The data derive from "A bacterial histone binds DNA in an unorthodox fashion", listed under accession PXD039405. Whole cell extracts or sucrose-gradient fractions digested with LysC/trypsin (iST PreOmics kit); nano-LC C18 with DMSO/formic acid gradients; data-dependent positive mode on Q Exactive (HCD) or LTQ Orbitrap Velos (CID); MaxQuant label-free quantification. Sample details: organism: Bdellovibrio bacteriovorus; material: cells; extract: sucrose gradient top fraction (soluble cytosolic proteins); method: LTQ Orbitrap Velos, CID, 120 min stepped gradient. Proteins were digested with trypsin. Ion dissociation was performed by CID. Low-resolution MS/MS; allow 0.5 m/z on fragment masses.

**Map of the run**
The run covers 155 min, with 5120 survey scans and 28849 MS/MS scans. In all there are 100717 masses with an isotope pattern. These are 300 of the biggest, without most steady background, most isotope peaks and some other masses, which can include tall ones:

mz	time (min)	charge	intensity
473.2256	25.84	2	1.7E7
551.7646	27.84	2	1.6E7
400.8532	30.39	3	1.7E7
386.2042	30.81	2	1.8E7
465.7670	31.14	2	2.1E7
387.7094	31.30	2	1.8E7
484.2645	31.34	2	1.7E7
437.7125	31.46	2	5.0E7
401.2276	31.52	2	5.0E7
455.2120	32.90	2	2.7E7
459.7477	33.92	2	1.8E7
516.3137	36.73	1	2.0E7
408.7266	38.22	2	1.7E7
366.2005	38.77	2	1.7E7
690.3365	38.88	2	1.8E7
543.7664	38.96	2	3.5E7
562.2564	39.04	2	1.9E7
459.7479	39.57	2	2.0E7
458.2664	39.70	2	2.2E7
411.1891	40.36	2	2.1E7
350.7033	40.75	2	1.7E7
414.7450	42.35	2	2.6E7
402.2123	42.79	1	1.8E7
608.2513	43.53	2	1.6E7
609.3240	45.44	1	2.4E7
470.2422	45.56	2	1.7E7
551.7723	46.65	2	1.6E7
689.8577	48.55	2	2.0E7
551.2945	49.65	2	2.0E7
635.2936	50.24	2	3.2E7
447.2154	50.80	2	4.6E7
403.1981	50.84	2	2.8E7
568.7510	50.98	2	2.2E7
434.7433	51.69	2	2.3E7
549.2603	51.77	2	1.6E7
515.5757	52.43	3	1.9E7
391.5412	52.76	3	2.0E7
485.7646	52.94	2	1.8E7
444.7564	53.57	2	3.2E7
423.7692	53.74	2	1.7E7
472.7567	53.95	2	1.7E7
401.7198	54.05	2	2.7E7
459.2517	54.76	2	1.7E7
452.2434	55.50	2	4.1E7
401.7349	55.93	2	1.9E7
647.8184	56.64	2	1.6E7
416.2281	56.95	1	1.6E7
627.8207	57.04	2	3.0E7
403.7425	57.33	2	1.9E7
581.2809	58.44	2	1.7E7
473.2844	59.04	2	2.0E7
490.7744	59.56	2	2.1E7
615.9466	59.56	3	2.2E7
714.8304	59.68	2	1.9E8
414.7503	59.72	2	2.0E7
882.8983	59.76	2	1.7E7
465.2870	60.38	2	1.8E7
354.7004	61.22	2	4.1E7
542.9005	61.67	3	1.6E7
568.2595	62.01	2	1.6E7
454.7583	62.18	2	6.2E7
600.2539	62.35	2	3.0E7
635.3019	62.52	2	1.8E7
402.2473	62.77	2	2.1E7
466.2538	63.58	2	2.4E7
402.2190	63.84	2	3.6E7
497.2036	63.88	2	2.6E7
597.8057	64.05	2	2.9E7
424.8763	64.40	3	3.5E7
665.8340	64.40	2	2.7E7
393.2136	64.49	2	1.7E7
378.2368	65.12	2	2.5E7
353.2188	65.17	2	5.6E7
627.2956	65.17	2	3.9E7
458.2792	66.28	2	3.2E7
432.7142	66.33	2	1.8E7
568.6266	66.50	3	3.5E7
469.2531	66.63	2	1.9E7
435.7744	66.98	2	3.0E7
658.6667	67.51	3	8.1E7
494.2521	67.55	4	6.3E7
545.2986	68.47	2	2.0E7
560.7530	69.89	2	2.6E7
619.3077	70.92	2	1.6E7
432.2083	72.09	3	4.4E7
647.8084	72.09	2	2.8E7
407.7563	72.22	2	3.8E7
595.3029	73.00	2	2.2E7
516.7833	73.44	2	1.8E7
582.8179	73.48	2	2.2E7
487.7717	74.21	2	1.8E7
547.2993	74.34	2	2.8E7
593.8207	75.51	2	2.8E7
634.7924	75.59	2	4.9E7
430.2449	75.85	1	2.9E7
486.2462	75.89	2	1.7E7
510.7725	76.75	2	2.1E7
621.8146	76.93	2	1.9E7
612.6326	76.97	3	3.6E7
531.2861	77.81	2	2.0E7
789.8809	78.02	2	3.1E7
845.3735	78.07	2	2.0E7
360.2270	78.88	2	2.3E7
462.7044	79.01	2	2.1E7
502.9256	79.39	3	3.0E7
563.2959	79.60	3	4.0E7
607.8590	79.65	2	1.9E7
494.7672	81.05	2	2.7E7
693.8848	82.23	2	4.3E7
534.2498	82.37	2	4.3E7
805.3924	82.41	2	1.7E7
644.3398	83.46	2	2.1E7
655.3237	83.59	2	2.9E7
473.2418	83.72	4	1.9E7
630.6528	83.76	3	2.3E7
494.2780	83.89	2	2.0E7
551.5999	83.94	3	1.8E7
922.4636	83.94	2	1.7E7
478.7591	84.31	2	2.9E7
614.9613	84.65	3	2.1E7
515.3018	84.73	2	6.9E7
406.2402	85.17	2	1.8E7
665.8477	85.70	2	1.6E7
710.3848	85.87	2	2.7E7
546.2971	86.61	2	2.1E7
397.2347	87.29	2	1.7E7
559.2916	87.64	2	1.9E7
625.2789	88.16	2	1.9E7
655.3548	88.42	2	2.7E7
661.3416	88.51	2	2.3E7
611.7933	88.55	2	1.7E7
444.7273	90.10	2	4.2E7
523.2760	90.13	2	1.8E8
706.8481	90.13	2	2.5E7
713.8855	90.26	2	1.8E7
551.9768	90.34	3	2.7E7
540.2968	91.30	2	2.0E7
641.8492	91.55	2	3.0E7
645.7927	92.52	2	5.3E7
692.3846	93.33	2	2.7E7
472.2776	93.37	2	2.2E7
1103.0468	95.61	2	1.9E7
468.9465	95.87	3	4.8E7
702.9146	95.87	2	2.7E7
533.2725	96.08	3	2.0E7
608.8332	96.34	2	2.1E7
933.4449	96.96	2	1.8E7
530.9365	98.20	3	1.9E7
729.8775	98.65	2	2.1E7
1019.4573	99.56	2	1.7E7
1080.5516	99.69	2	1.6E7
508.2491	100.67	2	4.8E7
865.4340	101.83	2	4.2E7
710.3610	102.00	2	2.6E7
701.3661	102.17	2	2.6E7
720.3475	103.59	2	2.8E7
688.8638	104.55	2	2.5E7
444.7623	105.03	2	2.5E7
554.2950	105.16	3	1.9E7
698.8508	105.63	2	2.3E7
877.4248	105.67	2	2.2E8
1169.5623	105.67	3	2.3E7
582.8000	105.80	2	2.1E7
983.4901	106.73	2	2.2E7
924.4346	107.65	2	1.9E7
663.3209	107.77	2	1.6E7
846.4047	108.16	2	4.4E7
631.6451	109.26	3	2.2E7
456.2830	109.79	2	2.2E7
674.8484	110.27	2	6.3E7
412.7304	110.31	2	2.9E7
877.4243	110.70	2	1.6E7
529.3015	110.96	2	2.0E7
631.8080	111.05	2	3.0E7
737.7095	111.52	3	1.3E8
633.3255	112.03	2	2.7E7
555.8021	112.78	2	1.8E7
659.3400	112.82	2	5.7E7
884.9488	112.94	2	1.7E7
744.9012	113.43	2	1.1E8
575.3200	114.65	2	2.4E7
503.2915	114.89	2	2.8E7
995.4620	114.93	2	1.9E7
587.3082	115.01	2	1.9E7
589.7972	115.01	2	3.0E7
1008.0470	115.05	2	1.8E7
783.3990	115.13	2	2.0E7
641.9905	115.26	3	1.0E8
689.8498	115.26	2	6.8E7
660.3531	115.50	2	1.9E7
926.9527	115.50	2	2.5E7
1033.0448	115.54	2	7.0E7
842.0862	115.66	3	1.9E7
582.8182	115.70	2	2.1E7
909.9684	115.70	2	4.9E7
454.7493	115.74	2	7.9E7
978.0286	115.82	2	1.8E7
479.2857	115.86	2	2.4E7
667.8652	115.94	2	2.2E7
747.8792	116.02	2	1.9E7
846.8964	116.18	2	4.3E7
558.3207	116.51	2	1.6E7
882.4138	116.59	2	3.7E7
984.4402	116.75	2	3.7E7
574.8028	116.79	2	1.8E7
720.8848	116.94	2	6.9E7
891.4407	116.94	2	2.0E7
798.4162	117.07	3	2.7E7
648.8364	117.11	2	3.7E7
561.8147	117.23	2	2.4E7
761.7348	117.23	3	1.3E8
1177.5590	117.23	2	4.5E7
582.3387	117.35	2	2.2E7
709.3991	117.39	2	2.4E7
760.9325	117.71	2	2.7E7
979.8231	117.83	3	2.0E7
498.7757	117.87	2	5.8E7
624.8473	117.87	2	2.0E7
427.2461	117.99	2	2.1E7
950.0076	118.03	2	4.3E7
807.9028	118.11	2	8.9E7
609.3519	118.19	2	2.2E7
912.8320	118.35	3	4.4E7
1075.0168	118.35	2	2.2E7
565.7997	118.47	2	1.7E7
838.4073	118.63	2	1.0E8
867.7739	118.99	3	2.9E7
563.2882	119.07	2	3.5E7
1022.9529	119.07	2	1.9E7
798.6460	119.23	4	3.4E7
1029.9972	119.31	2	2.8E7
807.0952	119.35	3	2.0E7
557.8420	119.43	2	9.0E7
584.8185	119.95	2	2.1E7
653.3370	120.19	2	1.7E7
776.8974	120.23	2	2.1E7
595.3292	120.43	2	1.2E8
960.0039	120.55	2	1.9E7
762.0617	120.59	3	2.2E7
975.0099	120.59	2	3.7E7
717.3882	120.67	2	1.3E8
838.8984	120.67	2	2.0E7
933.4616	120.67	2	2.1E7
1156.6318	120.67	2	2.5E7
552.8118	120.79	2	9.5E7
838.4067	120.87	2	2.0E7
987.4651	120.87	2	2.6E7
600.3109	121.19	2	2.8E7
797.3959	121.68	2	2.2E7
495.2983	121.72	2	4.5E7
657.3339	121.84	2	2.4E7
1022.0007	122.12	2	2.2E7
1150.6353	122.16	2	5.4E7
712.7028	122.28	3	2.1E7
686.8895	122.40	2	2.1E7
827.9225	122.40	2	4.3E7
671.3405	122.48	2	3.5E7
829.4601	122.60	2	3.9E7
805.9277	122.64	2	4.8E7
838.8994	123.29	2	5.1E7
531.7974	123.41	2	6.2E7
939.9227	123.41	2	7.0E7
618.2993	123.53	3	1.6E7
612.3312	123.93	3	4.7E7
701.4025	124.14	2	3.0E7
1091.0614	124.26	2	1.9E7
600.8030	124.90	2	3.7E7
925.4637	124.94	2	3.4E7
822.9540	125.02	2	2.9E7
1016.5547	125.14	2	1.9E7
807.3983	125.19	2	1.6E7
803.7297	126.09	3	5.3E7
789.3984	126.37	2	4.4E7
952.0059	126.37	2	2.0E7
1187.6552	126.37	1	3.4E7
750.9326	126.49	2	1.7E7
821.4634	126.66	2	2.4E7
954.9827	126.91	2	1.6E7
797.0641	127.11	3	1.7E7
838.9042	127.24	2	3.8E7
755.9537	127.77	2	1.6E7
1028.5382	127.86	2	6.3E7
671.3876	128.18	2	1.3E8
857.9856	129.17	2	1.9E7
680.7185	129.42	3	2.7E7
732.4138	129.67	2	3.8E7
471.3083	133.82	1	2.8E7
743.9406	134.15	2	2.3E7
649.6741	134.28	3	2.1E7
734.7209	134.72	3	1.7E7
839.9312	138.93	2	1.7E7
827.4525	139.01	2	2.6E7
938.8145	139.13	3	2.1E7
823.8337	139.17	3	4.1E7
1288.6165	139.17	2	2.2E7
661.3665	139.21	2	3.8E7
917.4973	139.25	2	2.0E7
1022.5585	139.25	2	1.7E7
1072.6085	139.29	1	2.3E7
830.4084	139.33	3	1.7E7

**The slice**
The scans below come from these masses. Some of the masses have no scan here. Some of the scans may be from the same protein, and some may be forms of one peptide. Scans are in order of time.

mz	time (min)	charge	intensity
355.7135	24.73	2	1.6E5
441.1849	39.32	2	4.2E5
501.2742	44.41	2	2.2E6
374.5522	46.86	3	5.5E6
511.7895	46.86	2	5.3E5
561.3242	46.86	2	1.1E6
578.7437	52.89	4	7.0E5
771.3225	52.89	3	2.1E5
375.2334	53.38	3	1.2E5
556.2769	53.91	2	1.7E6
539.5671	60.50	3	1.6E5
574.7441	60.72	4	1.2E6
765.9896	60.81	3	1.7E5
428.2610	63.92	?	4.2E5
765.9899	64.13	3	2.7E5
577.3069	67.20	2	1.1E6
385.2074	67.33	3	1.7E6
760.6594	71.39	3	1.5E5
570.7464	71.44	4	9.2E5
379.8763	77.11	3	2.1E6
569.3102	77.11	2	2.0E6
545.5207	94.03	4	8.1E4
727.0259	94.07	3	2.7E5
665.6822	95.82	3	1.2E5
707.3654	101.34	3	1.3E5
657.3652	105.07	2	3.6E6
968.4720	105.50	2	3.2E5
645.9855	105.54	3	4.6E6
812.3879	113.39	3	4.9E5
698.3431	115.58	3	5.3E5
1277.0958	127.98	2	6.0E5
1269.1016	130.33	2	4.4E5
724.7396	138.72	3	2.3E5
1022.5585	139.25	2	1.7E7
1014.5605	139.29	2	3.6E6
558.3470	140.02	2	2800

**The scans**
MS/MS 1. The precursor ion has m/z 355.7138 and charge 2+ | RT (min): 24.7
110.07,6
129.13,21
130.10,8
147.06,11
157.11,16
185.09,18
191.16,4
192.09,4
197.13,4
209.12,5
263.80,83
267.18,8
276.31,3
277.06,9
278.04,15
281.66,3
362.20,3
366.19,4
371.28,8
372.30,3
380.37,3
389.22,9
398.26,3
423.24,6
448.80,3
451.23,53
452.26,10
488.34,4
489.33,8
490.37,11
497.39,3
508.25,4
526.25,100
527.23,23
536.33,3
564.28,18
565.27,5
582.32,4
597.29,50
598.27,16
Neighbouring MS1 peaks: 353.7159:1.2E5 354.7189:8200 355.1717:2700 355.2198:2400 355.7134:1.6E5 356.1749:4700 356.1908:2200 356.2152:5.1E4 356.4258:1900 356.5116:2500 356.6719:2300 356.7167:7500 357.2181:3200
Fragment assignments: no ion series assigned
Best candidate: unknown

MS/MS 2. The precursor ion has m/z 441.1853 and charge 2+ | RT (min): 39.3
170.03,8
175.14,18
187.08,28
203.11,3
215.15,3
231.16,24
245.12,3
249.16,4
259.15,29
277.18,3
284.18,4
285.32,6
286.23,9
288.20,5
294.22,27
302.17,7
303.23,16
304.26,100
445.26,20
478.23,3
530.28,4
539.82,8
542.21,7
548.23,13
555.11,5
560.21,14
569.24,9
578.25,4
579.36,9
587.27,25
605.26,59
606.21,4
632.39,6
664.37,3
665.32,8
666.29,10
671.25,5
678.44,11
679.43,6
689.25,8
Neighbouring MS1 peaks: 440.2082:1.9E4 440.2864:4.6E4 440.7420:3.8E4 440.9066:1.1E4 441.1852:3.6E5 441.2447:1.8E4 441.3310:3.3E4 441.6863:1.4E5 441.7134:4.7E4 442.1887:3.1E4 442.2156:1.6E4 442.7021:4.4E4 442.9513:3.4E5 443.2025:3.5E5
Fragment assignments:
175.14,y1 +R
304.26,y2 +E
548.23,y4 +ED
605.26,y5 +G
303.23,y5++
277.18,b2 +EF
578.25,b5 +GED
286.23,y2-H2O
530.28,y4-H2O
587.27,y5-H2O
259.15,b2-H2O
445.26,b4-H2O
560.21,b5-H2O
689.25,b6-H2O
249.16,a2
606.21,y5 isotope
Best candidate: EFGEDER
Reliability: fairly confident

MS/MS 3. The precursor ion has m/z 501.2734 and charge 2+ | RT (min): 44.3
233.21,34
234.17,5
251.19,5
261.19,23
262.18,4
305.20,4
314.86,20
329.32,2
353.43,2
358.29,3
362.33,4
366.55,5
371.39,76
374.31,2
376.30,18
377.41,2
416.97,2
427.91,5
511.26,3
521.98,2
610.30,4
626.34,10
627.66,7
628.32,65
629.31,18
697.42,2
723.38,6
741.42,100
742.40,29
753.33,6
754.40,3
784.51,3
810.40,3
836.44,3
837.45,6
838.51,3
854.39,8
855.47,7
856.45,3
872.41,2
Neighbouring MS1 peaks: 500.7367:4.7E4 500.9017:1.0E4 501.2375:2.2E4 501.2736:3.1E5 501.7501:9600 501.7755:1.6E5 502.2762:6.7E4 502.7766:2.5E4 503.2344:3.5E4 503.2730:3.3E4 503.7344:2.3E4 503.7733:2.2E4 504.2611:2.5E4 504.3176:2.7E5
Fragment assignments:
305.20,y3 +SAK
376.30,y4 +A
628.32,y6 +HD
314.86,y6++
741.42,y7 +I
371.39,y7++
427.91,y8++ +I
261.19,b2 +FI
374.31,b3 +I
511.26,b4 +H
626.34,b5 +D
697.42,b6 +A
784.51,b7 +S
855.47,b8 +A
358.29,y4-H2O
610.30,y6-H2O
723.38,y7-H2O
836.44,y8-H2O
233.21,a2
377.41,y4 isotope
629.31,y6 isotope
742.40,y7 isotope
856.45,b8 isotope
Best candidate: FIIHDASAK
Reliability: confident

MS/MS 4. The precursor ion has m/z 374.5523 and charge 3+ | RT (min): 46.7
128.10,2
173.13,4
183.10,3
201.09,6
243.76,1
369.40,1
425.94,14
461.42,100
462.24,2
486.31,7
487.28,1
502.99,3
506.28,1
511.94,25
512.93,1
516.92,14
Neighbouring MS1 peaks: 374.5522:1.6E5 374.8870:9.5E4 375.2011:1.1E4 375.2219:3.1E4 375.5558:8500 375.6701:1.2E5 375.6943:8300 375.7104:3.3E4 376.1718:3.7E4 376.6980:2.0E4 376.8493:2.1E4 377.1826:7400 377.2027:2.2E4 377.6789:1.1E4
Fragment assignments:
486.31,y4
425.94,y8++
461.42,y9++ +A
511.94,y10++ +T
201.09,b2 +VT
502.99,y10-H2O++
183.10,b2-H2O
173.13,a2
487.28,y4 isotope
Best candidate: VTALGGHPTLR
Reliability: confident

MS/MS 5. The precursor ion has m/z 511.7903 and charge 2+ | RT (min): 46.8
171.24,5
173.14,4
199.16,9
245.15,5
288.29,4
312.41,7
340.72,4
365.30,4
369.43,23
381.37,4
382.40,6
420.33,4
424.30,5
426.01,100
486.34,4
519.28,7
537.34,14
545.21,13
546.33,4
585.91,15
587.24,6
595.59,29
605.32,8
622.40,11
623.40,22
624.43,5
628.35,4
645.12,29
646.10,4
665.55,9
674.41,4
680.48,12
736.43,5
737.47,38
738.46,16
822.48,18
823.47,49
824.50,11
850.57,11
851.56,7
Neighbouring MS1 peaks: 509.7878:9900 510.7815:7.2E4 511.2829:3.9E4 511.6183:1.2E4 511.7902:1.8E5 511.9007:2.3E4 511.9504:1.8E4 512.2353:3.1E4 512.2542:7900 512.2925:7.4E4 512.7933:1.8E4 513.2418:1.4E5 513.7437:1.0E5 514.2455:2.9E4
Fragment assignments:
288.29,y2 +LR
486.34,y4 +PT
623.40,y5 +H
312.41,y5++
680.48,y6 +G
340.72,y6++
737.47,y7 +G
369.43,y7++
850.57,y8 +L
426.01,y8++
173.14,b2 +TA
537.34,b6
605.32,y5-H2O
382.40,b5-H2O
519.28,b6-H2O
624.43,y5 isotope
738.46,y7 isotope
851.56,y8 isotope
Best candidate: TALGGHPTLR
Reliability: confident

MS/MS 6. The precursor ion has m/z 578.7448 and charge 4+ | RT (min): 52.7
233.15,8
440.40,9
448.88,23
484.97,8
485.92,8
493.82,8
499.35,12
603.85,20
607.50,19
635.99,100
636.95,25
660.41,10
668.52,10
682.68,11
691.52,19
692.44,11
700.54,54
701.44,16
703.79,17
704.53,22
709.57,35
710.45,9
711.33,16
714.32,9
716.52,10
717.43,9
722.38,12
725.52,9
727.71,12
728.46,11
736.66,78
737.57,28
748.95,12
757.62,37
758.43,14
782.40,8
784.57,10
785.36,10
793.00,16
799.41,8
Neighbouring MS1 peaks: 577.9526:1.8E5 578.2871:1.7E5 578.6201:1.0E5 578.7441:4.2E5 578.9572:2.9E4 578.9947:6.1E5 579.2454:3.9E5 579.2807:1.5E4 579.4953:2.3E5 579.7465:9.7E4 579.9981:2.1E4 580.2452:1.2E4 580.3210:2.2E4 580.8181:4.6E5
Fragment assignments:
714.32,y6
607.50,y10++
635.99,y11++ +G
700.54,y12++ +E
757.62,y13++ +N
793.00,y14++ +A
709.57,y18+++
799.41,b6
711.33,b5-NH3
782.40,b6-NH3
Best candidate: WFHEQANEGYQHASM(ox)M(ox)GEK
Reliability: confident

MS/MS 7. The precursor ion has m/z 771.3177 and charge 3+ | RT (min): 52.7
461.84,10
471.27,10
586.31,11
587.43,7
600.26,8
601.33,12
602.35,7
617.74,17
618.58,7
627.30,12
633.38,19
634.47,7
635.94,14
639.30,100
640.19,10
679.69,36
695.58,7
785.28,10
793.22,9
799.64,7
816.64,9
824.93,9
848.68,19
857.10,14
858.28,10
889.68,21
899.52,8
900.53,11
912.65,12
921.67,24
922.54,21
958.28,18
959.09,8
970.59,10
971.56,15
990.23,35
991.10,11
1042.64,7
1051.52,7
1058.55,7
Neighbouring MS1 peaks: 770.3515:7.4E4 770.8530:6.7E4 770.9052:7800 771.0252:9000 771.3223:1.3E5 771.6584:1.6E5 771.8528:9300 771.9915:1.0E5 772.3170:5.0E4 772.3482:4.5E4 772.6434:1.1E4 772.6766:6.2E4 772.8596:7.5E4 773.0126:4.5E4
Fragment assignments:
627.30,y5
785.28,y7 +AS
635.94,y11++
793.22,y14++ +ANE
857.10,y15++ +Q
921.67,y16++ +E
990.23,y17++ +H
471.27,b3 +WFH
600.26,b4 +E
1042.64,b8
679.69,b17+++
Best candidate: WFHEQANEGYQHASM(ox)M(ox)GEK
Reliability: confident

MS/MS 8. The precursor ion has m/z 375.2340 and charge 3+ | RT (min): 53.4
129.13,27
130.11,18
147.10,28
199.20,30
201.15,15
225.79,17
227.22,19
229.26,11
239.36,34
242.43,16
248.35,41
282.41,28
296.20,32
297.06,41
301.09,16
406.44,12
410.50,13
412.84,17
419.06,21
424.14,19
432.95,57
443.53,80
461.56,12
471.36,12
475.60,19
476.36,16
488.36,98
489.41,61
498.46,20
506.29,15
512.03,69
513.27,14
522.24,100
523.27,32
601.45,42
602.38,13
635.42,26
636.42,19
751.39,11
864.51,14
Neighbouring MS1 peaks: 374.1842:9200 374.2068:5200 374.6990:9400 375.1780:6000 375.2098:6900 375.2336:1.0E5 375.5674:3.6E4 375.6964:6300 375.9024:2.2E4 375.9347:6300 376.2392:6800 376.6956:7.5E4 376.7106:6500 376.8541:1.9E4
Fragment assignments:
147.10,y1 +K
488.36,y4 +DIL
601.45,y5 +L
301.09,y5++
443.53,y7++ +K(cam)V
296.20,y7+++
512.03,y8++ +H
751.39,b6
864.51,b7 +I
432.95,b7++
129.13,y1-H2O
506.29,b4-NH3
602.38,y5 isotope
Best candidate: THK(cam)VLDILK
Reliability: leaning
Runners-up: TH(cam)KVLDILK (doubtful)
Same sequence; the site is what is uncertain.

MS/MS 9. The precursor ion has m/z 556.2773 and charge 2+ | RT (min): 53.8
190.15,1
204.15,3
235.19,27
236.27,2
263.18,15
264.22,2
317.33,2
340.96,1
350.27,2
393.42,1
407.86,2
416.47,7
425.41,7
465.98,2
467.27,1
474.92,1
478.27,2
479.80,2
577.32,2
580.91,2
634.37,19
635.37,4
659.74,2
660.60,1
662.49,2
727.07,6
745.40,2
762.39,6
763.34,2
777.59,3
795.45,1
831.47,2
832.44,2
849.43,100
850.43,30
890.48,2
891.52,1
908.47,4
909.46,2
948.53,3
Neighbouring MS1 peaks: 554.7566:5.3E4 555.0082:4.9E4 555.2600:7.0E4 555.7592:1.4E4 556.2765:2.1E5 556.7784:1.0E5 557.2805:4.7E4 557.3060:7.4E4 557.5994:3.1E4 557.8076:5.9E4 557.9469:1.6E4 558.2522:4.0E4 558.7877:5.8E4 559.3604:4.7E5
Fragment assignments:
204.15,y2 +GK
577.32,y5 +EMI
634.37,y6 +G
762.39,y7 +Q
849.43,y8 +S
425.41,y8++
263.18,b2 +YV
350.27,b3 +S
478.27,b4 +Q
908.47,b8
831.47,y8-H2O
890.48,b8-H2O
235.19,a2
635.37,y6 isotope
763.34,y7 isotope
850.43,y8 isotope
909.46,b8 isotope
Best candidate: YVSQGEMIGK
Reliability: confident

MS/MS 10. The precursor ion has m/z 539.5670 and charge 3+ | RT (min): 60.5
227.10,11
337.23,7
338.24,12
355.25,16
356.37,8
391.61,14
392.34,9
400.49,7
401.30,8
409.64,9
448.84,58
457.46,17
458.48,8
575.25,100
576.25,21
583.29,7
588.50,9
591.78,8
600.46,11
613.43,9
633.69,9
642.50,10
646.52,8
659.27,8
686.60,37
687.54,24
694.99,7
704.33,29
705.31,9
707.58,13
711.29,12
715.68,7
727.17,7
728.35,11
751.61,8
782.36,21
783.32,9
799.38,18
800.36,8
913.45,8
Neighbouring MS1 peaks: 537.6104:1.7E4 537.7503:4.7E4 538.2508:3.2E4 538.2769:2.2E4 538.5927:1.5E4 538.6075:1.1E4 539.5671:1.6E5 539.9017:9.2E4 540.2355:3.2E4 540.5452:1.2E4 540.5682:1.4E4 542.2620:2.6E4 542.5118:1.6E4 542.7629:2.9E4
Fragment assignments:
227.10,y2 +HA
355.25,y3 +Q
575.25,y5 +GY
704.33,y6 +E
409.64,y7++ +N
642.50,y11++
715.68,y12++ +F
728.35,b5
799.38,b6 +A
400.49,b6++
913.45,b7 +N
457.46,b7++
337.23,y3-H2O
583.29,b4-NH3
711.29,b5-NH3
782.36,b6-NH3
576.25,y5 isotope
705.31,y6 isotope
783.32,b6-NH3 isotope
Best candidate: WFHEQANEGYQHA
Reliability: confident

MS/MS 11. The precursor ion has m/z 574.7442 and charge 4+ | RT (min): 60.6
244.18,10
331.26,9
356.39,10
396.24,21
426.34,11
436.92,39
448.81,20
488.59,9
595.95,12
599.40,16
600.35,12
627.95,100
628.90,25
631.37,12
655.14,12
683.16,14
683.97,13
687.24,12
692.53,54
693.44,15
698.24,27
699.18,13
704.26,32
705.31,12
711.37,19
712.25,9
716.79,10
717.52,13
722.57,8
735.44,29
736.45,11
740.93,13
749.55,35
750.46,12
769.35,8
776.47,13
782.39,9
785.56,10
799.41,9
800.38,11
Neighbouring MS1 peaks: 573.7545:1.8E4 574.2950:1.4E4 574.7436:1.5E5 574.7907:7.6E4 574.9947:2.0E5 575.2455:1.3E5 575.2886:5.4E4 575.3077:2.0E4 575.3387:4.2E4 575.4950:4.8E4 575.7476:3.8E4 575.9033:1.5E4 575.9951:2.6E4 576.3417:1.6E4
Against scan 6, the neutral mass is about 16.00 Da lighter. Recurring here: that scan's b6. Moved by the same mass, divided by the ion's charge: scan 6's y6 to 698.24, y10++ to 599.40, y11++ to 627.95, y12++ to 692.53, y13++ to 749.55.
Fragment assignments:
698.24,y6
769.35,y7 +A
599.40,y10++ +YQH
627.95,y11++ +G
692.53,y12++ +E
749.55,y13++ +N
704.26,y18+++
799.41,b6
782.39,b6-NH3
699.18,y6 isotope
Best candidate: WFHEQANEGYQHASMM(ox)GEK
Reliability: tentative
Runners-up: WFHEQANEGYQHASM(ox)MGEK (tentative)
Same sequence; the site is what is uncertain.

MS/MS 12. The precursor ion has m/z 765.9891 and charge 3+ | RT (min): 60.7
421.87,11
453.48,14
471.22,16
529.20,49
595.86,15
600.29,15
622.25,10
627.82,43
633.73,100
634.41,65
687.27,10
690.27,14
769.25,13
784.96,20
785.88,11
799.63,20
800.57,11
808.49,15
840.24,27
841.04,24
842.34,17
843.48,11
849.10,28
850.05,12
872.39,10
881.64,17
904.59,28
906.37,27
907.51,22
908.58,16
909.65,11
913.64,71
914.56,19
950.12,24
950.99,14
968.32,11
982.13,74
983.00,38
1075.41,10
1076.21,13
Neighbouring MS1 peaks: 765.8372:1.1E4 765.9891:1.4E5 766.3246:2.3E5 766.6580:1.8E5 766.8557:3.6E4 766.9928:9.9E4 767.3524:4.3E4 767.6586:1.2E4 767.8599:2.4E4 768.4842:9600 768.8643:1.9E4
Relative to scan 7, this peptide measures about 15.99 Da lighter. The peaks in common include that scan's b3 and b4. Moved by the same mass, divided by the ion's charge: scan 7's y7 to 769.25, y11++ to 627.82, y14++ to 784.96, y15++ to 849.10, y16++ to 913.64.
Fragment assignments:
769.25,y7
906.37,y8 +H
627.82,y11++ +GYQ
784.96,y14++ +ANE
849.10,y15++ +Q
913.64,y16++ +E
982.13,y17++ +H
471.22,b3 +WFH
600.29,b4 +E
1075.41,b18++
904.59,y16-H2O++
Best candidate: WFHEQANEGYQHASM(ox)MGEK
Reliability: tentative
Runners-up: WFHEQANEGYQHASMM(ox)GEK (tentative)
Same sequence; the site is what is uncertain.

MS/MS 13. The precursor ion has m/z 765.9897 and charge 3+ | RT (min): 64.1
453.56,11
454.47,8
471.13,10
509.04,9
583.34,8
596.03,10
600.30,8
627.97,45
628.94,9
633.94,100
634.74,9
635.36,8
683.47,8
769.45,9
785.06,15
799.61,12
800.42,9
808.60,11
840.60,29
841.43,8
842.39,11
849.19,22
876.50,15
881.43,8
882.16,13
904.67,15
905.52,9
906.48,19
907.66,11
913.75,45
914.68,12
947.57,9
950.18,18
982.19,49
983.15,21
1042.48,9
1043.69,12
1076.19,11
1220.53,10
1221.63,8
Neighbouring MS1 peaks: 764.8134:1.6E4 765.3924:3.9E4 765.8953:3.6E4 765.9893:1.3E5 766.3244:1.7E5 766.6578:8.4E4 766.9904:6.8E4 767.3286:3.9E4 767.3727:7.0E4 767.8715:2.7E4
Relative to scan 7, the neutral mass is about 15.98 Da lighter. The peaks in common include scan 7's b4 and b8. Shifted by that mass, divided by the ion's charge: that scan's y7 to 769.45, y11++ to 627.97, y14++ to 785.06, y15++ to 849.19, y16++ to 913.75.
Fragment assignments:
769.45,y7
906.48,y8 +H
627.97,y11++ +GYQ
785.06,y14++ +ANE
849.19,y15++ +Q
913.75,y16++ +E
982.19,y17++ +H
600.30,b4
799.61,b6 +QA
1042.48,b8 +NE
509.04,y9-H2O++
683.47,y12-H2O++
904.67,y16-H2O++
583.34,b4-NH3
907.66,y8 isotope
Best candidate: WFHEQANEGYQHASM(ox)MGEK
Reliability: tentative
Runners-up: WFHEQANEGYQHASMM(ox)GEK (tentative)
Same sequence; the site is what is uncertain.

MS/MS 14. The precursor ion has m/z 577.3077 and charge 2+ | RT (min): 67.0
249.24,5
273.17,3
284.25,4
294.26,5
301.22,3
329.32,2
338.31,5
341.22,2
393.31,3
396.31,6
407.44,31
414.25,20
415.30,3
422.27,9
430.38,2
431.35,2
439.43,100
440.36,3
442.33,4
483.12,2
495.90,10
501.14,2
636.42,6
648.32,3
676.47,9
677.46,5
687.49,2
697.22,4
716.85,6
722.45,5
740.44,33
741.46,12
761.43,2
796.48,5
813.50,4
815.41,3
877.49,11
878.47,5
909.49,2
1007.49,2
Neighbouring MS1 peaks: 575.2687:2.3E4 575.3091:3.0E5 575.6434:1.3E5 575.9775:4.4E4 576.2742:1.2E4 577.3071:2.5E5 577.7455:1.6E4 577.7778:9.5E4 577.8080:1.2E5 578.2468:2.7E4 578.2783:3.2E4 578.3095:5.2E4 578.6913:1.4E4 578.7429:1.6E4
Fragment assignments:
393.31,y3 +M(ox)VK
740.44,y6 +YAL
877.49,y7 +H
439.43,y7++
495.90,y8++ +L
414.25,b3 +YLH
648.32,b5 +YA
761.43,b6 +L
1007.49,b8 +M(ox)V
722.45,y6-H2O
396.31,b3-H2O
249.24,a2
415.30,b3 isotope
741.46,y6 isotope
878.47,y7 isotope
Best candidate: YLHYALM(ox)VK
Reliability: confident

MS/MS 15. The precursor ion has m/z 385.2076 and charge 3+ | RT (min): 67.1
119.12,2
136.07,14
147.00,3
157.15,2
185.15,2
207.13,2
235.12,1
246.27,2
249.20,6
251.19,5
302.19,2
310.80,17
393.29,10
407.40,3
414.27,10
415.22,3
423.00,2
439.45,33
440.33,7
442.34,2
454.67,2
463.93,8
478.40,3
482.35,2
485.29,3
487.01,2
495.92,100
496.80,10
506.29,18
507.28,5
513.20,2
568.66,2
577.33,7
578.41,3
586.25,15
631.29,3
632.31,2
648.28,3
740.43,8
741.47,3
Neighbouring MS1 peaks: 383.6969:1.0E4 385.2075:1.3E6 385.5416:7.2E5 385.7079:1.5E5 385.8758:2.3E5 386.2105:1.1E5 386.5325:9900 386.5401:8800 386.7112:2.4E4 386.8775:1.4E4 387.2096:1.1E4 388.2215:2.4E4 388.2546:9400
The same neutral mass as scan 14, at another charge and at about the same time. Shared peaks include scan 14's b3, b5, y3, y6, y7++ and y8++.
Fragment assignments:
147.00,y1 +K
246.27,y2 +V
393.29,y3 +M(ox)
506.29,y4 +L
740.43,y6 +YA
439.45,y7++ +H
495.92,y8++ +L
414.27,b3 +YLH
648.28,b5 +YA
454.67,b7++ +LM(ox)
249.20,a2
136.07,Imm-Y
415.22,b3 isotope
507.28,y4 isotope
741.47,y6 isotope
Best candidate: YLHYALM(ox)VK
Reliability: confident

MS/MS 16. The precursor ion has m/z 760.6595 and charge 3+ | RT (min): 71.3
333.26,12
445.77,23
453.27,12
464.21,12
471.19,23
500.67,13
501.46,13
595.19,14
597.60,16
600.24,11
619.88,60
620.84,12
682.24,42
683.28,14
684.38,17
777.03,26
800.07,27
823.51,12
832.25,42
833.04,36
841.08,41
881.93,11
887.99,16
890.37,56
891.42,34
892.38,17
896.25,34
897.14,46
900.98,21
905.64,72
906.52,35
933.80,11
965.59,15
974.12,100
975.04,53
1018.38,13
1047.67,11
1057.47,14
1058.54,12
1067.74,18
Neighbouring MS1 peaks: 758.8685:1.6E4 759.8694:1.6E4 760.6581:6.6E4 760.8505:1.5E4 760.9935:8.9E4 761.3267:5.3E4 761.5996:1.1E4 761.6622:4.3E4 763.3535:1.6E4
Relative to scan 7, this peptide measures about 31.97 Da lighter. Shared peaks include scan 7's b3 and b4. Moved by the same mass, divided by the ion's charge: scan 7's y5 to 595.19, y11++ to 619.88, y14++ to 777.03, y15++ to 841.08, y16++ to 905.64.
Fragment assignments:
333.26,y3 +GEK
464.21,y4 +M
595.19,y5 +M
682.24,y6 +S
890.37,y8 +HA
445.77,y8++
1018.38,y9 +Q
619.88,y11++ +GY
684.38,y12++ +E
777.03,y14++ +AN
841.08,y15++ +Q
905.64,y16++ +E
974.12,y17++ +H
1047.67,y18++ +F
471.19,b3 +WFH
600.24,b4 +E
800.07,b13++
1067.74,b18++
453.27,b3-H2O
683.28,y6 isotope
891.42,y8 isotope
Best candidate: WFHEQANEGYQHASMMGEK
Reliability: confident

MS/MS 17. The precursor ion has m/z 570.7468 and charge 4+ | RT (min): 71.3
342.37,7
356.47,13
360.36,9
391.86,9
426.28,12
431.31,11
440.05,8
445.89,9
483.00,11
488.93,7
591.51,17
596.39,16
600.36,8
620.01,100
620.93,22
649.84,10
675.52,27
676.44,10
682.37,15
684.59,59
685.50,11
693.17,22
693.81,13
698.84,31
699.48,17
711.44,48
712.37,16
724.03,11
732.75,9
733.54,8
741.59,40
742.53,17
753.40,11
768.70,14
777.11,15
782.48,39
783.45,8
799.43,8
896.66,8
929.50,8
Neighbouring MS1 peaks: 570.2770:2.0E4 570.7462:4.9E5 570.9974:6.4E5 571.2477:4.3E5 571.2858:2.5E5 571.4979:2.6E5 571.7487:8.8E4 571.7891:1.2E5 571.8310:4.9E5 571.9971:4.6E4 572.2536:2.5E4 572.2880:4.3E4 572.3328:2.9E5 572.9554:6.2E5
The same neutral mass as scan 16, in a different charge state and at about the same time. The peaks in common include scan 16's b4, y6, y8++, y11++, y12++ and y14++.
Fragment assignments:
682.37,y6
753.40,y7 +A
445.89,y8++ +H
591.51,y10++ +YQ
620.01,y11++ +G
684.59,y12++ +E
741.59,y13++ +N
777.11,y14++ +A
698.84,y18+++
600.36,b4
799.43,b6 +QA
Best candidate: WFHEQANEGYQHASMMGEK
Reliability: confident

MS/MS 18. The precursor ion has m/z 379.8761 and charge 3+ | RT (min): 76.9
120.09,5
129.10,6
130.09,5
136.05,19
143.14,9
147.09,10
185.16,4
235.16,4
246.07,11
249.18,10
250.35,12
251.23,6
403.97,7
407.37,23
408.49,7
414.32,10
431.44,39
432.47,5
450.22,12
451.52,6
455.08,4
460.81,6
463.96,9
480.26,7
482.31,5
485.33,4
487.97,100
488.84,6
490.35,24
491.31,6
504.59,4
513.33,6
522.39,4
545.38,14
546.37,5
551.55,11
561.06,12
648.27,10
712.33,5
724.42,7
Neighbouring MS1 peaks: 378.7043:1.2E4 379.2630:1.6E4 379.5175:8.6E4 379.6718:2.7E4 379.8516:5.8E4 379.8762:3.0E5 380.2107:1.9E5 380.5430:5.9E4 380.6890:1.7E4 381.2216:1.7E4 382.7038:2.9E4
Against scan 14, the neutral mass is about 15.99 Da lighter. Recurring here: scan 14's b3 and b5. Moved by the same mass, divided by the ion's charge: that scan's y6 to 724.42, y7++ to 431.44, y8++ to 487.97.
Fragment assignments:
147.09,y1 +K
246.07,y2 +V
490.35,y4 +LM
724.42,y6 +YA
431.44,y7++ +H
487.97,y8++ +L
414.32,b3 +YLH
648.27,b5 +YA
129.10,y1-H2O
249.18,a2
136.05,Imm-Y
491.31,y4 isotope
Best candidate: YLHYALMVK
Reliability: confident

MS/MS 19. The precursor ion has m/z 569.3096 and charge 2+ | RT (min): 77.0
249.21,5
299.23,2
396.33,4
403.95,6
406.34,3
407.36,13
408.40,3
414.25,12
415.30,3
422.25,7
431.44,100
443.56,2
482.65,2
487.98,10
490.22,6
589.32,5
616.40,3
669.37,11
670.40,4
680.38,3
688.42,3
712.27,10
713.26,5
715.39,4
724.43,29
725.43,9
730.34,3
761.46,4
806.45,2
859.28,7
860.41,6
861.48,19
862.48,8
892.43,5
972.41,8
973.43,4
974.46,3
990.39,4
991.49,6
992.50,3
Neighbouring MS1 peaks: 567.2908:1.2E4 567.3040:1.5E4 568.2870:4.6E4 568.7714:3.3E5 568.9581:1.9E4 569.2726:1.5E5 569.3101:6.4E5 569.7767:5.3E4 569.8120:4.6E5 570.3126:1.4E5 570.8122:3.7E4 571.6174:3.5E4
The same neutral mass as scan 18, in a different charge state and at about the same time. Shared peaks include scan 18's b3, y6, y7++ and y8++.
Fragment assignments:
724.43,y6
861.48,y7 +H
431.44,y7++
487.98,y8++ +L
414.25,b3 +YLH
761.46,b6 +YAL
892.43,b7 +M
991.49,b8 +V
396.33,b3-H2O
249.21,a2
415.30,b3 isotope
725.43,y6 isotope
862.48,y7 isotope
992.50,b8 isotope
Best candidate: YLHYALMVK
Reliability: confident

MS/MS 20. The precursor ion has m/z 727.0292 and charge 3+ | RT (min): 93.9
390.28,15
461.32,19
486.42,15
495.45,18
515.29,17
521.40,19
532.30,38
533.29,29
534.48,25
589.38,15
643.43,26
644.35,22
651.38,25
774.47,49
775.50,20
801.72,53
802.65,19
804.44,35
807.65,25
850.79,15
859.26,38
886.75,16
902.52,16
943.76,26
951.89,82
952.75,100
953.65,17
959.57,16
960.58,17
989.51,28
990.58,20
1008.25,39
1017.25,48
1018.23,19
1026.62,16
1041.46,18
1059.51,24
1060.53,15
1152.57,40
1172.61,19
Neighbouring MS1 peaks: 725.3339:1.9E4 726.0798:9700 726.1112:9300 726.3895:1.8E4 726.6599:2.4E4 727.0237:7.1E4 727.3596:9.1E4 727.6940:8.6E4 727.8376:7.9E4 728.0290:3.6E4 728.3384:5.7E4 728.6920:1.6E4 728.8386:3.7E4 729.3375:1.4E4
Fragment assignments:
532.30,y4
774.47,y6 +IE
902.52,y7 +Q
989.51,y8 +S
495.45,y8++
801.72,y13++
859.26,y14++ +D
951.89,y16++ +GE
1017.25,b17++
515.29,y4-NH3
1059.51,b9-H2O
1172.61,b10-H2O
1008.25,b17-H2O++
959.57,b16++ or b8-NH3
775.50,y6 isotope
990.58,y8 isotope
1060.53,b9-H2O isotope
Best candidate: EFGEDERLTLSQIENRDK
Reliability: confident

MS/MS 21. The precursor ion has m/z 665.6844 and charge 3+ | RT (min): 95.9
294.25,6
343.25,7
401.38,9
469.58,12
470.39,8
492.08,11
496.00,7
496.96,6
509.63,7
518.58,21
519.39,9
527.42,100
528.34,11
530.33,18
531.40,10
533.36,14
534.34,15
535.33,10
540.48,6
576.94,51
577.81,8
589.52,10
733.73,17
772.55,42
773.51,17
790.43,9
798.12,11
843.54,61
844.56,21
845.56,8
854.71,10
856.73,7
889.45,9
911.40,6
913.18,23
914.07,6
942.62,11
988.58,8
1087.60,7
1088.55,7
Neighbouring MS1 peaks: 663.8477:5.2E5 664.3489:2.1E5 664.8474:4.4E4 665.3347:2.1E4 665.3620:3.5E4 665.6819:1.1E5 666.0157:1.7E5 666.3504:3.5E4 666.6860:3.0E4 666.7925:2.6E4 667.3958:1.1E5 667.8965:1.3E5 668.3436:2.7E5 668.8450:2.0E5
Fragment assignments:
401.38,y3 +LIR
530.33,y4 +E
772.55,y6 +LE
843.54,y7 +A
942.62,y8 +V
509.63,y13+++
856.73,y14++ +K(cam)
913.18,y15++ +L
527.42,b9++
576.94,b10++ +V
733.73,b13++ +ALE
798.12,b14++ +E
854.71,b15++ +L
773.51,y6 isotope
844.56,y7 isotope
Best candidate: AVLK(cam)HC(cam)GDDVALEELIR
Reliability: doubtful
Runners-up: AVLKH(cam)C(cam)GDDVALEELIR (doubtful); AVLKHC(cam)GD(cam)DVALEELIR (doubtful)
Same sequence; the site is what is uncertain.

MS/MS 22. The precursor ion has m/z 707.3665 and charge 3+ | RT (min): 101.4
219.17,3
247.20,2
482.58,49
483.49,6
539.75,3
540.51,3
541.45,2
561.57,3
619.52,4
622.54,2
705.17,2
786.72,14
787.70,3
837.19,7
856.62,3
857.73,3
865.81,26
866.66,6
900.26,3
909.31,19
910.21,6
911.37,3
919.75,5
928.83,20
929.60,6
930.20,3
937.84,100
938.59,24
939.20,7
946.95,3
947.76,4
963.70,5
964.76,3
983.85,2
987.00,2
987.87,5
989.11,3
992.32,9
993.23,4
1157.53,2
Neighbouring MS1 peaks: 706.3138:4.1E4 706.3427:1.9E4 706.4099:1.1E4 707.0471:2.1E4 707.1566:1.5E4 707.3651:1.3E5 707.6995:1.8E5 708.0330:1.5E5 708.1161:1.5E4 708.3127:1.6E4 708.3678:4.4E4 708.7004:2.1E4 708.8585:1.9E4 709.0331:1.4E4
Fragment assignments:
963.70,y8
482.58,y8++
539.75,y9++ +D
705.17,y12++ +NSE
786.72,y13++ +Y
837.19,y14++ +T
865.81,y15++ +G
909.31,y16++ +S
937.84,y17++ +G
987.00,y18++ +V
247.20,b2 +M(ox)V
1157.53,b11
219.17,a2
928.83,y17-H2O++ or y17-NH3++
964.76,y8 isotope
Best candidate: M(ox)VGSGTYNSEDPLVLPIRR
Reliability: confident

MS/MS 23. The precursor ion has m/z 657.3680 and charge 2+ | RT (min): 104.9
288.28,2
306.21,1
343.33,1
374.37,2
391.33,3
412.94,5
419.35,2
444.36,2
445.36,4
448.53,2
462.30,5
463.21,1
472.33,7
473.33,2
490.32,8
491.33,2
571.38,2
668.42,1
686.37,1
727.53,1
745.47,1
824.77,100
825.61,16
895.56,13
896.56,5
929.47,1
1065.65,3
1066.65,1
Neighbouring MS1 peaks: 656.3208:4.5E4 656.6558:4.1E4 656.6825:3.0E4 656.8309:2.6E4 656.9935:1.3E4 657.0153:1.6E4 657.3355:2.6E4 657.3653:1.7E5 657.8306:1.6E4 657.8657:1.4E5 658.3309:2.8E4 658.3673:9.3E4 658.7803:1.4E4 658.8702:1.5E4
Fragment assignments:
571.38,y5
824.77,y8 +PVG
412.94,y8++
895.56,y9 +A
448.53,y9++
1065.65,y11 +GL
306.21,b3 +FTG
490.32,b5 +LA
472.33,b5-H2O
668.42,b7-H2O
391.33,a4
462.30,a5
473.33,b5-H2O isotope
491.33,b5 isotope
825.61,y8 isotope
896.56,y9 isotope
1066.65,y11 isotope
Best candidate: FTGLAPVGPEGLR
Reliability: confident

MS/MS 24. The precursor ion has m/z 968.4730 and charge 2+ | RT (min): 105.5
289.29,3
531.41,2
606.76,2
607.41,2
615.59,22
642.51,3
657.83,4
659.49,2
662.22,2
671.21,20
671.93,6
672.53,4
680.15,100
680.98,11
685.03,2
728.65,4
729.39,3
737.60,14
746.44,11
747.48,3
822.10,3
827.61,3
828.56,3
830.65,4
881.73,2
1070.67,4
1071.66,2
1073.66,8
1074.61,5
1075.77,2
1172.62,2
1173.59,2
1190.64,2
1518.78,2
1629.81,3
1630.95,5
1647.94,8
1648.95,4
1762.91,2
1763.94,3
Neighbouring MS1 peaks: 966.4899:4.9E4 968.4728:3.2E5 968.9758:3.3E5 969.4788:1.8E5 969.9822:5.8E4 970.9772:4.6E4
Against scan 20, this peptide measures about 243.13 Da lighter. Shifted by that mass, divided by the ion's charge: scan 20's y4 to 289.29 (y2 here), y6 to 531.41 (y4 here), y7 to 659.49 (y5 here), y8 to 746.44 (y6 here), y13++ to 680.15 (y11++ here).
Fragment assignments:
289.29,y2 +NR
531.41,y4 +IE
659.49,y5 +Q
746.44,y6 +S
1073.66,y9 +LTL
615.59,y10++ +R
680.15,y11++ +E
737.60,y12++ +D
830.65,y14++ +GE
1190.64,b10
1518.78,b13 +SQI
1647.94,b14 +E
881.73,b15++ +N
642.51,y5-NH3
729.39,y6-NH3
671.21,y11-H2O++
1172.62,b10-H2O
1173.59,b10-NH3
1629.81,b14-H2O
1630.95,b14-NH3
747.48,y6 isotope
1074.61,y9 isotope
1648.95,b14 isotope
Best candidate: EFGEDERLTLSQIENR
Reliability: confident

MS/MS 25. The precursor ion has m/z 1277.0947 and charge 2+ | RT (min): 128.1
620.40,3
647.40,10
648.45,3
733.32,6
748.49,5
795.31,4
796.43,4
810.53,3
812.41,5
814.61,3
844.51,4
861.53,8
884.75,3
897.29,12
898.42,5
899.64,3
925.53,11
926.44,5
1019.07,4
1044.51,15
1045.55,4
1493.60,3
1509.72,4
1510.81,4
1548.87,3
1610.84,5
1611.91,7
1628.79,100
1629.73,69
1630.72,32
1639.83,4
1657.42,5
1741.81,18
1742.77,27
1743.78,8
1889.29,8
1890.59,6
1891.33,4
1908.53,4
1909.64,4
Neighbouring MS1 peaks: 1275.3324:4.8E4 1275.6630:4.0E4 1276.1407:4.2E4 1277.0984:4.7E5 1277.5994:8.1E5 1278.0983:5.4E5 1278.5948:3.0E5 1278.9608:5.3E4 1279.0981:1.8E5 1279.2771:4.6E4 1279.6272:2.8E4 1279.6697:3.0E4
Fragment assignments:
647.40,y6
810.53,y7 +Y
1044.51,y9 +FS
1628.79,y14
1741.81,y15 +L
812.41,b6
925.53,b7 +L
1509.72,b12
1743.78,b14 +FS
620.40,y11-H2O++
1610.84,y14-H2O
795.31,b6-NH3
1639.83,b13-NH3
897.29,y8 or a7
926.44,b7 isotope
1045.55,y9 isotope
1510.81,b12 isotope
1629.73,y14 isotope
Best candidate: M(ox)LQEFFLPNC(cam)NVFSYGQVESK
Reliability: fairly confident

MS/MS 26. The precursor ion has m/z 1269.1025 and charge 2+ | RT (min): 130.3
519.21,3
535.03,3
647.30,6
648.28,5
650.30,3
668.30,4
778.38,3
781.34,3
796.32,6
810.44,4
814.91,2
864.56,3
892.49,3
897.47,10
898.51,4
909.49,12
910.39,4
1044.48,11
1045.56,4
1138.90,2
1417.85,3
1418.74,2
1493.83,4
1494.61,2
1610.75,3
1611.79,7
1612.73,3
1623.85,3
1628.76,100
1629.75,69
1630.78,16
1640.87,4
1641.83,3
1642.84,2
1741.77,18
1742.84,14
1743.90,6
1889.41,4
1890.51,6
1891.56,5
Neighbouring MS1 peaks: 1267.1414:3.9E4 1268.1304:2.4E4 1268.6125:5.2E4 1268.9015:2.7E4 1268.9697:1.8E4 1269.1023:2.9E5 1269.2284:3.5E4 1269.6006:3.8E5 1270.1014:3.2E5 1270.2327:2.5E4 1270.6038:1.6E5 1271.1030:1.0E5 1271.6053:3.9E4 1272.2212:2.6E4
Against scan 25, the neutral mass is about 15.98 Da lighter. Recurring here: scan 25's y6, y7, y9, y14 and y15. Moved by the same mass: that scan's b6 to 796.32, b7 to 909.49, b12 to 1493.83.
Fragment assignments:
647.30,y6
810.44,y7 +Y
897.47,y8 +S
1044.48,y9 +F
1417.85,y12 +C(cam)NV
1628.76,y14 +PN
814.91,y14++
1741.77,y15 +L
796.32,b6
909.49,b7 +L
1493.83,b12
1640.87,b13 +F
1610.75,y14-H2O
1611.79,y14-NH3
778.38,b6-H2O
892.49,b7-NH3
1623.85,b13-NH3
898.51,y8 isotope
910.39,b7 isotope
1045.56,y9 isotope
1418.74,y12 isotope
1612.73,y14-NH3 isotope
1629.75,y14 isotope
1641.83,b13 isotope
1742.84,y15 isotope
Best candidate: MLQEFFLPNC(cam)NVFSYGQVESK
Reliability: fairly confident

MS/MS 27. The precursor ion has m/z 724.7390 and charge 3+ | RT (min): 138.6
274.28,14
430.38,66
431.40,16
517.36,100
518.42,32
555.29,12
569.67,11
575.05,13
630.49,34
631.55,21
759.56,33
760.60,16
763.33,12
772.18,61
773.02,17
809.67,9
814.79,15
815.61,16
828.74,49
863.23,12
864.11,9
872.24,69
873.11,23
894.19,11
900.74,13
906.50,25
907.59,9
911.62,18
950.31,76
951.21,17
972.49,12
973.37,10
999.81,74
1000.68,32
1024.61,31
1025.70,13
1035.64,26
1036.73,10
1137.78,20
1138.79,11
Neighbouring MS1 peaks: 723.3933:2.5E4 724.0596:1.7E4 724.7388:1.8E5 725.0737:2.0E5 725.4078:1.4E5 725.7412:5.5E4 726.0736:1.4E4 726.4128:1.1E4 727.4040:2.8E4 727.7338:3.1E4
Fragment assignments:
274.28,y2 +VR
430.38,y4 +GV
517.36,y5 +S
630.49,y6 +I
759.56,y7 +E
906.50,y8 +M(ox)
1035.64,y9 +E
575.05,y10++ +I
809.67,y14++
555.29,b5
911.62,b8 +LNE
1024.61,b9 +I
1137.78,b10 +I
569.67,b10++
772.18,b13++ +EM(ox)E
828.74,b14++ +I
872.24,b15++ +S
900.74,b16++ +G
950.31,b17++ +V
999.81,b18++ +V
863.23,b15-H2O++
431.40,y4 isotope
760.60,y7 isotope
907.59,y8 isotope
1025.70,b9 isotope
1036.73,y9 isotope
1138.79,b10 isotope
Best candidate: KVVDLLNEIIEM(ox)EISGVVR
Reliability: confident

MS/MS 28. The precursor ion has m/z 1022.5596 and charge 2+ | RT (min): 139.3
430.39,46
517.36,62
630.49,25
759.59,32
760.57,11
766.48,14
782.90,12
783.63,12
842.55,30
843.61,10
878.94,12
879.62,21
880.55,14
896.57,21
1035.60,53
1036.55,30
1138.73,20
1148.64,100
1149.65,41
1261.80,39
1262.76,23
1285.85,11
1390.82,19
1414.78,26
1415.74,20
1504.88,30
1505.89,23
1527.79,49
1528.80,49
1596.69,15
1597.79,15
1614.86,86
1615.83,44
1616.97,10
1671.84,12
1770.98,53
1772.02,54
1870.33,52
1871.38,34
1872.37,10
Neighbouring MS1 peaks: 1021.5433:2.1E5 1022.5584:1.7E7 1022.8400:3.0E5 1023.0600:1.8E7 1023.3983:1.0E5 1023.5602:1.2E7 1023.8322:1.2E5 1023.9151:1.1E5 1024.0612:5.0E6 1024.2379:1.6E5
Relative to scan 27, the neutral mass is about 128.09 Da lighter. Recurring here: that scan's y4, y5, y6, y7 and y9. Moved by the same mass: scan 27's b8 to 783.63 (b7 here), b9 to 896.57 (b8 here).
Fragment assignments:
430.39,y4
517.36,y5 +S
630.49,y6 +I
759.59,y7 +E
1035.60,y9 +EM(ox)
1148.64,y10 +I
1261.80,y11 +I
1390.82,y12 +E
1504.88,y13 +N
783.63,b7
896.57,b8 +I
1138.73,b10 +IE
1285.85,b11 +M(ox)
1414.78,b12 +E
1527.79,b13 +I
1614.86,b14 +S
1671.84,b15 +G
1770.98,b16 +V
766.48,b7-NH3
879.62,b8-NH3
760.57,y7 isotope
880.55,b8-NH3 isotope
1036.55,y9 isotope
1149.65,y10 isotope
1262.76,y11 isotope
1415.74,b12 isotope
1505.89,y13 isotope
1528.80,b13 isotope
1615.83,b14 isotope
1772.02,b16 isotope
Best candidate: VVDLLNEIIEM(ox)EISGVVR
Reliability: confident

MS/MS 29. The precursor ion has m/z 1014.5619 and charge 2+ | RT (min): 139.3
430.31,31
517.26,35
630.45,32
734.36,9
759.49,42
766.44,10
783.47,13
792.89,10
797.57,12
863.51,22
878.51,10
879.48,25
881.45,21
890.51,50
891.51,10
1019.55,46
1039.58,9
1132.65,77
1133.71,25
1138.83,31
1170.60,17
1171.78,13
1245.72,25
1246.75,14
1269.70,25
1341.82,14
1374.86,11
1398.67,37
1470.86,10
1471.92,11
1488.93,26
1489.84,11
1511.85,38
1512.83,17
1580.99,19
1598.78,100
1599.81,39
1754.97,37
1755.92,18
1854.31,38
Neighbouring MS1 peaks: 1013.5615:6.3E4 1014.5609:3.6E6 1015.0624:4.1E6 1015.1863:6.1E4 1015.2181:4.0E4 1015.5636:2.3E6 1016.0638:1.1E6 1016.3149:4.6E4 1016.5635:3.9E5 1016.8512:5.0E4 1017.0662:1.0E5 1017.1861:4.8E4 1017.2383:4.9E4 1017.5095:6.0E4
Against scan 28, this peptide measures about 16.00 Da lighter. The peaks in common include that scan's b7, b10, y4, y5, y6 and y7. Moved by the same mass: scan 28's b11 to 1269.70, b12 to 1398.67, b13 to 1511.85, b14 to 1598.78, b16 to 1754.97.
Fragment assignments:
430.31,y4
517.26,y5 +S
630.45,y6 +I
759.49,y7 +E
890.51,y8 +M
1019.55,y9 +E
1132.65,y10 +I
1245.72,y11 +I
1374.86,y12 +E
1488.93,y13 +N
783.47,b7
1138.83,b10 +IIE
1269.70,b11 +M
1398.67,b12 +E
1511.85,b13 +I
1598.78,b14 +S
1754.97,b16 +GV
1470.86,y13-H2O
766.44,b7-NH3
878.51,b8-H2O
879.48,b8-NH3
1580.99,b14-H2O
891.51,y8 isotope
1133.71,y10 isotope
1246.75,y11 isotope
1489.84,y13 isotope
1512.83,b13 isotope
1599.81,b14 isotope
1755.92,b16 isotope
Best candidate: VVDLLNEIIEMEISGVVR
Reliability: confident

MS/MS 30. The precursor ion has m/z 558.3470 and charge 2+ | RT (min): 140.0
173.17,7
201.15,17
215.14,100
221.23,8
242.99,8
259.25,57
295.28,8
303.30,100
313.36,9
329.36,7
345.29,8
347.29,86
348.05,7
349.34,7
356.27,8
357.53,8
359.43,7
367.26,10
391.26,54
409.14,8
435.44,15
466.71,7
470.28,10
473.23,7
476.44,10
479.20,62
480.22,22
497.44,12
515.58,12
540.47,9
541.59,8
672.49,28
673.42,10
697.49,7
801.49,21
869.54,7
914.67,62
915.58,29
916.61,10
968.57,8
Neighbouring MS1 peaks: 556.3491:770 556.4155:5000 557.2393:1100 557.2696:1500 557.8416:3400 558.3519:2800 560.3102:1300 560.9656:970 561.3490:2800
Fragment assignments: no ion series assigned
Best candidate: not identified

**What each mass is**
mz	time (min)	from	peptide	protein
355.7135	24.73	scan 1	unlabelled	-
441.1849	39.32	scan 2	EFGEDER	yhbH
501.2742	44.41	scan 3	FIIHDASAK	yhbH
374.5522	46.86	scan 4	VTALGGHPTLR	bfr
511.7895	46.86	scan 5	TALGGHPTLR	bfr
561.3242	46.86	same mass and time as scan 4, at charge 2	VTALGGHPTLR	bfr
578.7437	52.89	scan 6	WFHEQANEGYQHASM(ox)M(ox)GEK	bfr
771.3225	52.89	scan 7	WFHEQANEGYQHASM(ox)M(ox)GEK	bfr
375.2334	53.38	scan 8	THK(cam)VLDILK (uncertain)	bfr, if the peptide is right
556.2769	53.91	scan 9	YVSQGEMIGK	yhbH
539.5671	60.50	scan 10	WFHEQANEGYQHA	bfr
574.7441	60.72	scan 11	WFHEQANEGYQHASMM(ox)GEK (site uncertain)	bfr
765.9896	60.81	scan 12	WFHEQANEGYQHASM(ox)MGEK (site uncertain)	bfr
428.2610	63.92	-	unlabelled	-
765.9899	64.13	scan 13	WFHEQANEGYQHASM(ox)MGEK (site uncertain)	bfr
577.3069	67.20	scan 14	YLHYALM(ox)VK	bfr
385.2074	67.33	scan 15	YLHYALM(ox)VK	bfr
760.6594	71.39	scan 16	WFHEQANEGYQHASMMGEK	bfr
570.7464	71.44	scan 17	WFHEQANEGYQHASMMGEK	bfr
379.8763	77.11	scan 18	YLHYALMVK	bfr
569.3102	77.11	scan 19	YLHYALMVK	bfr
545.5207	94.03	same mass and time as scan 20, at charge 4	EFGEDERLTLSQIENRDK	yhbH
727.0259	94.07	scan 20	EFGEDERLTLSQIENRDK	yhbH
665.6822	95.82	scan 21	AVLK(cam)HC(cam)GDDVALEELIR (only a guess)	bfr, if the peptide is right
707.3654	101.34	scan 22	M(ox)VGSGTYNSEDPLVLPIRR	yhbH
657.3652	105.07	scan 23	FTGLAPVGPEGLR	yhbH
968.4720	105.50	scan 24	EFGEDERLTLSQIENR	yhbH
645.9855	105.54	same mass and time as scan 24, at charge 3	EFGEDERLTLSQIENR	yhbH
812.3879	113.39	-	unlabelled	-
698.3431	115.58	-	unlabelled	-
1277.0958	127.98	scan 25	M(ox)LQEFFLPNC(cam)NVFSYGQVESK	yhbH
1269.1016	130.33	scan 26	MLQEFFLPNC(cam)NVFSYGQVESK	yhbH
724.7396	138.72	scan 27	KVVDLLNEIIEM(ox)EISGVVR	bfr
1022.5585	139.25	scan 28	VVDLLNEIIEM(ox)EISGVVR	bfr
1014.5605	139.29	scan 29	VVDLLNEIIEMEISGVVR	bfr
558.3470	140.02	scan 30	unlabelled	-

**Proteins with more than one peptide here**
- Scans 2, 3, 9, 20, 22, 23, 24, 25 and 26: 8 peptides of Stress response protein (yhbH, Q6MR69). These scans cover residues 25-34, 130-142, 155-173, 232-240, 302-322 and 335-352 of its 365 residues.
- Scans 4, 5, 6, 7, 10, 11, 12, 13, 14, 15, 16, 17, 18, 19, 27, 28 and 29: 7 peptides of Bacterioferritin (bfr, Q6MMV9). These scans cover residues 7-34 and 44-73 of its 142 residues. Scans 8 and 21 may belong here too.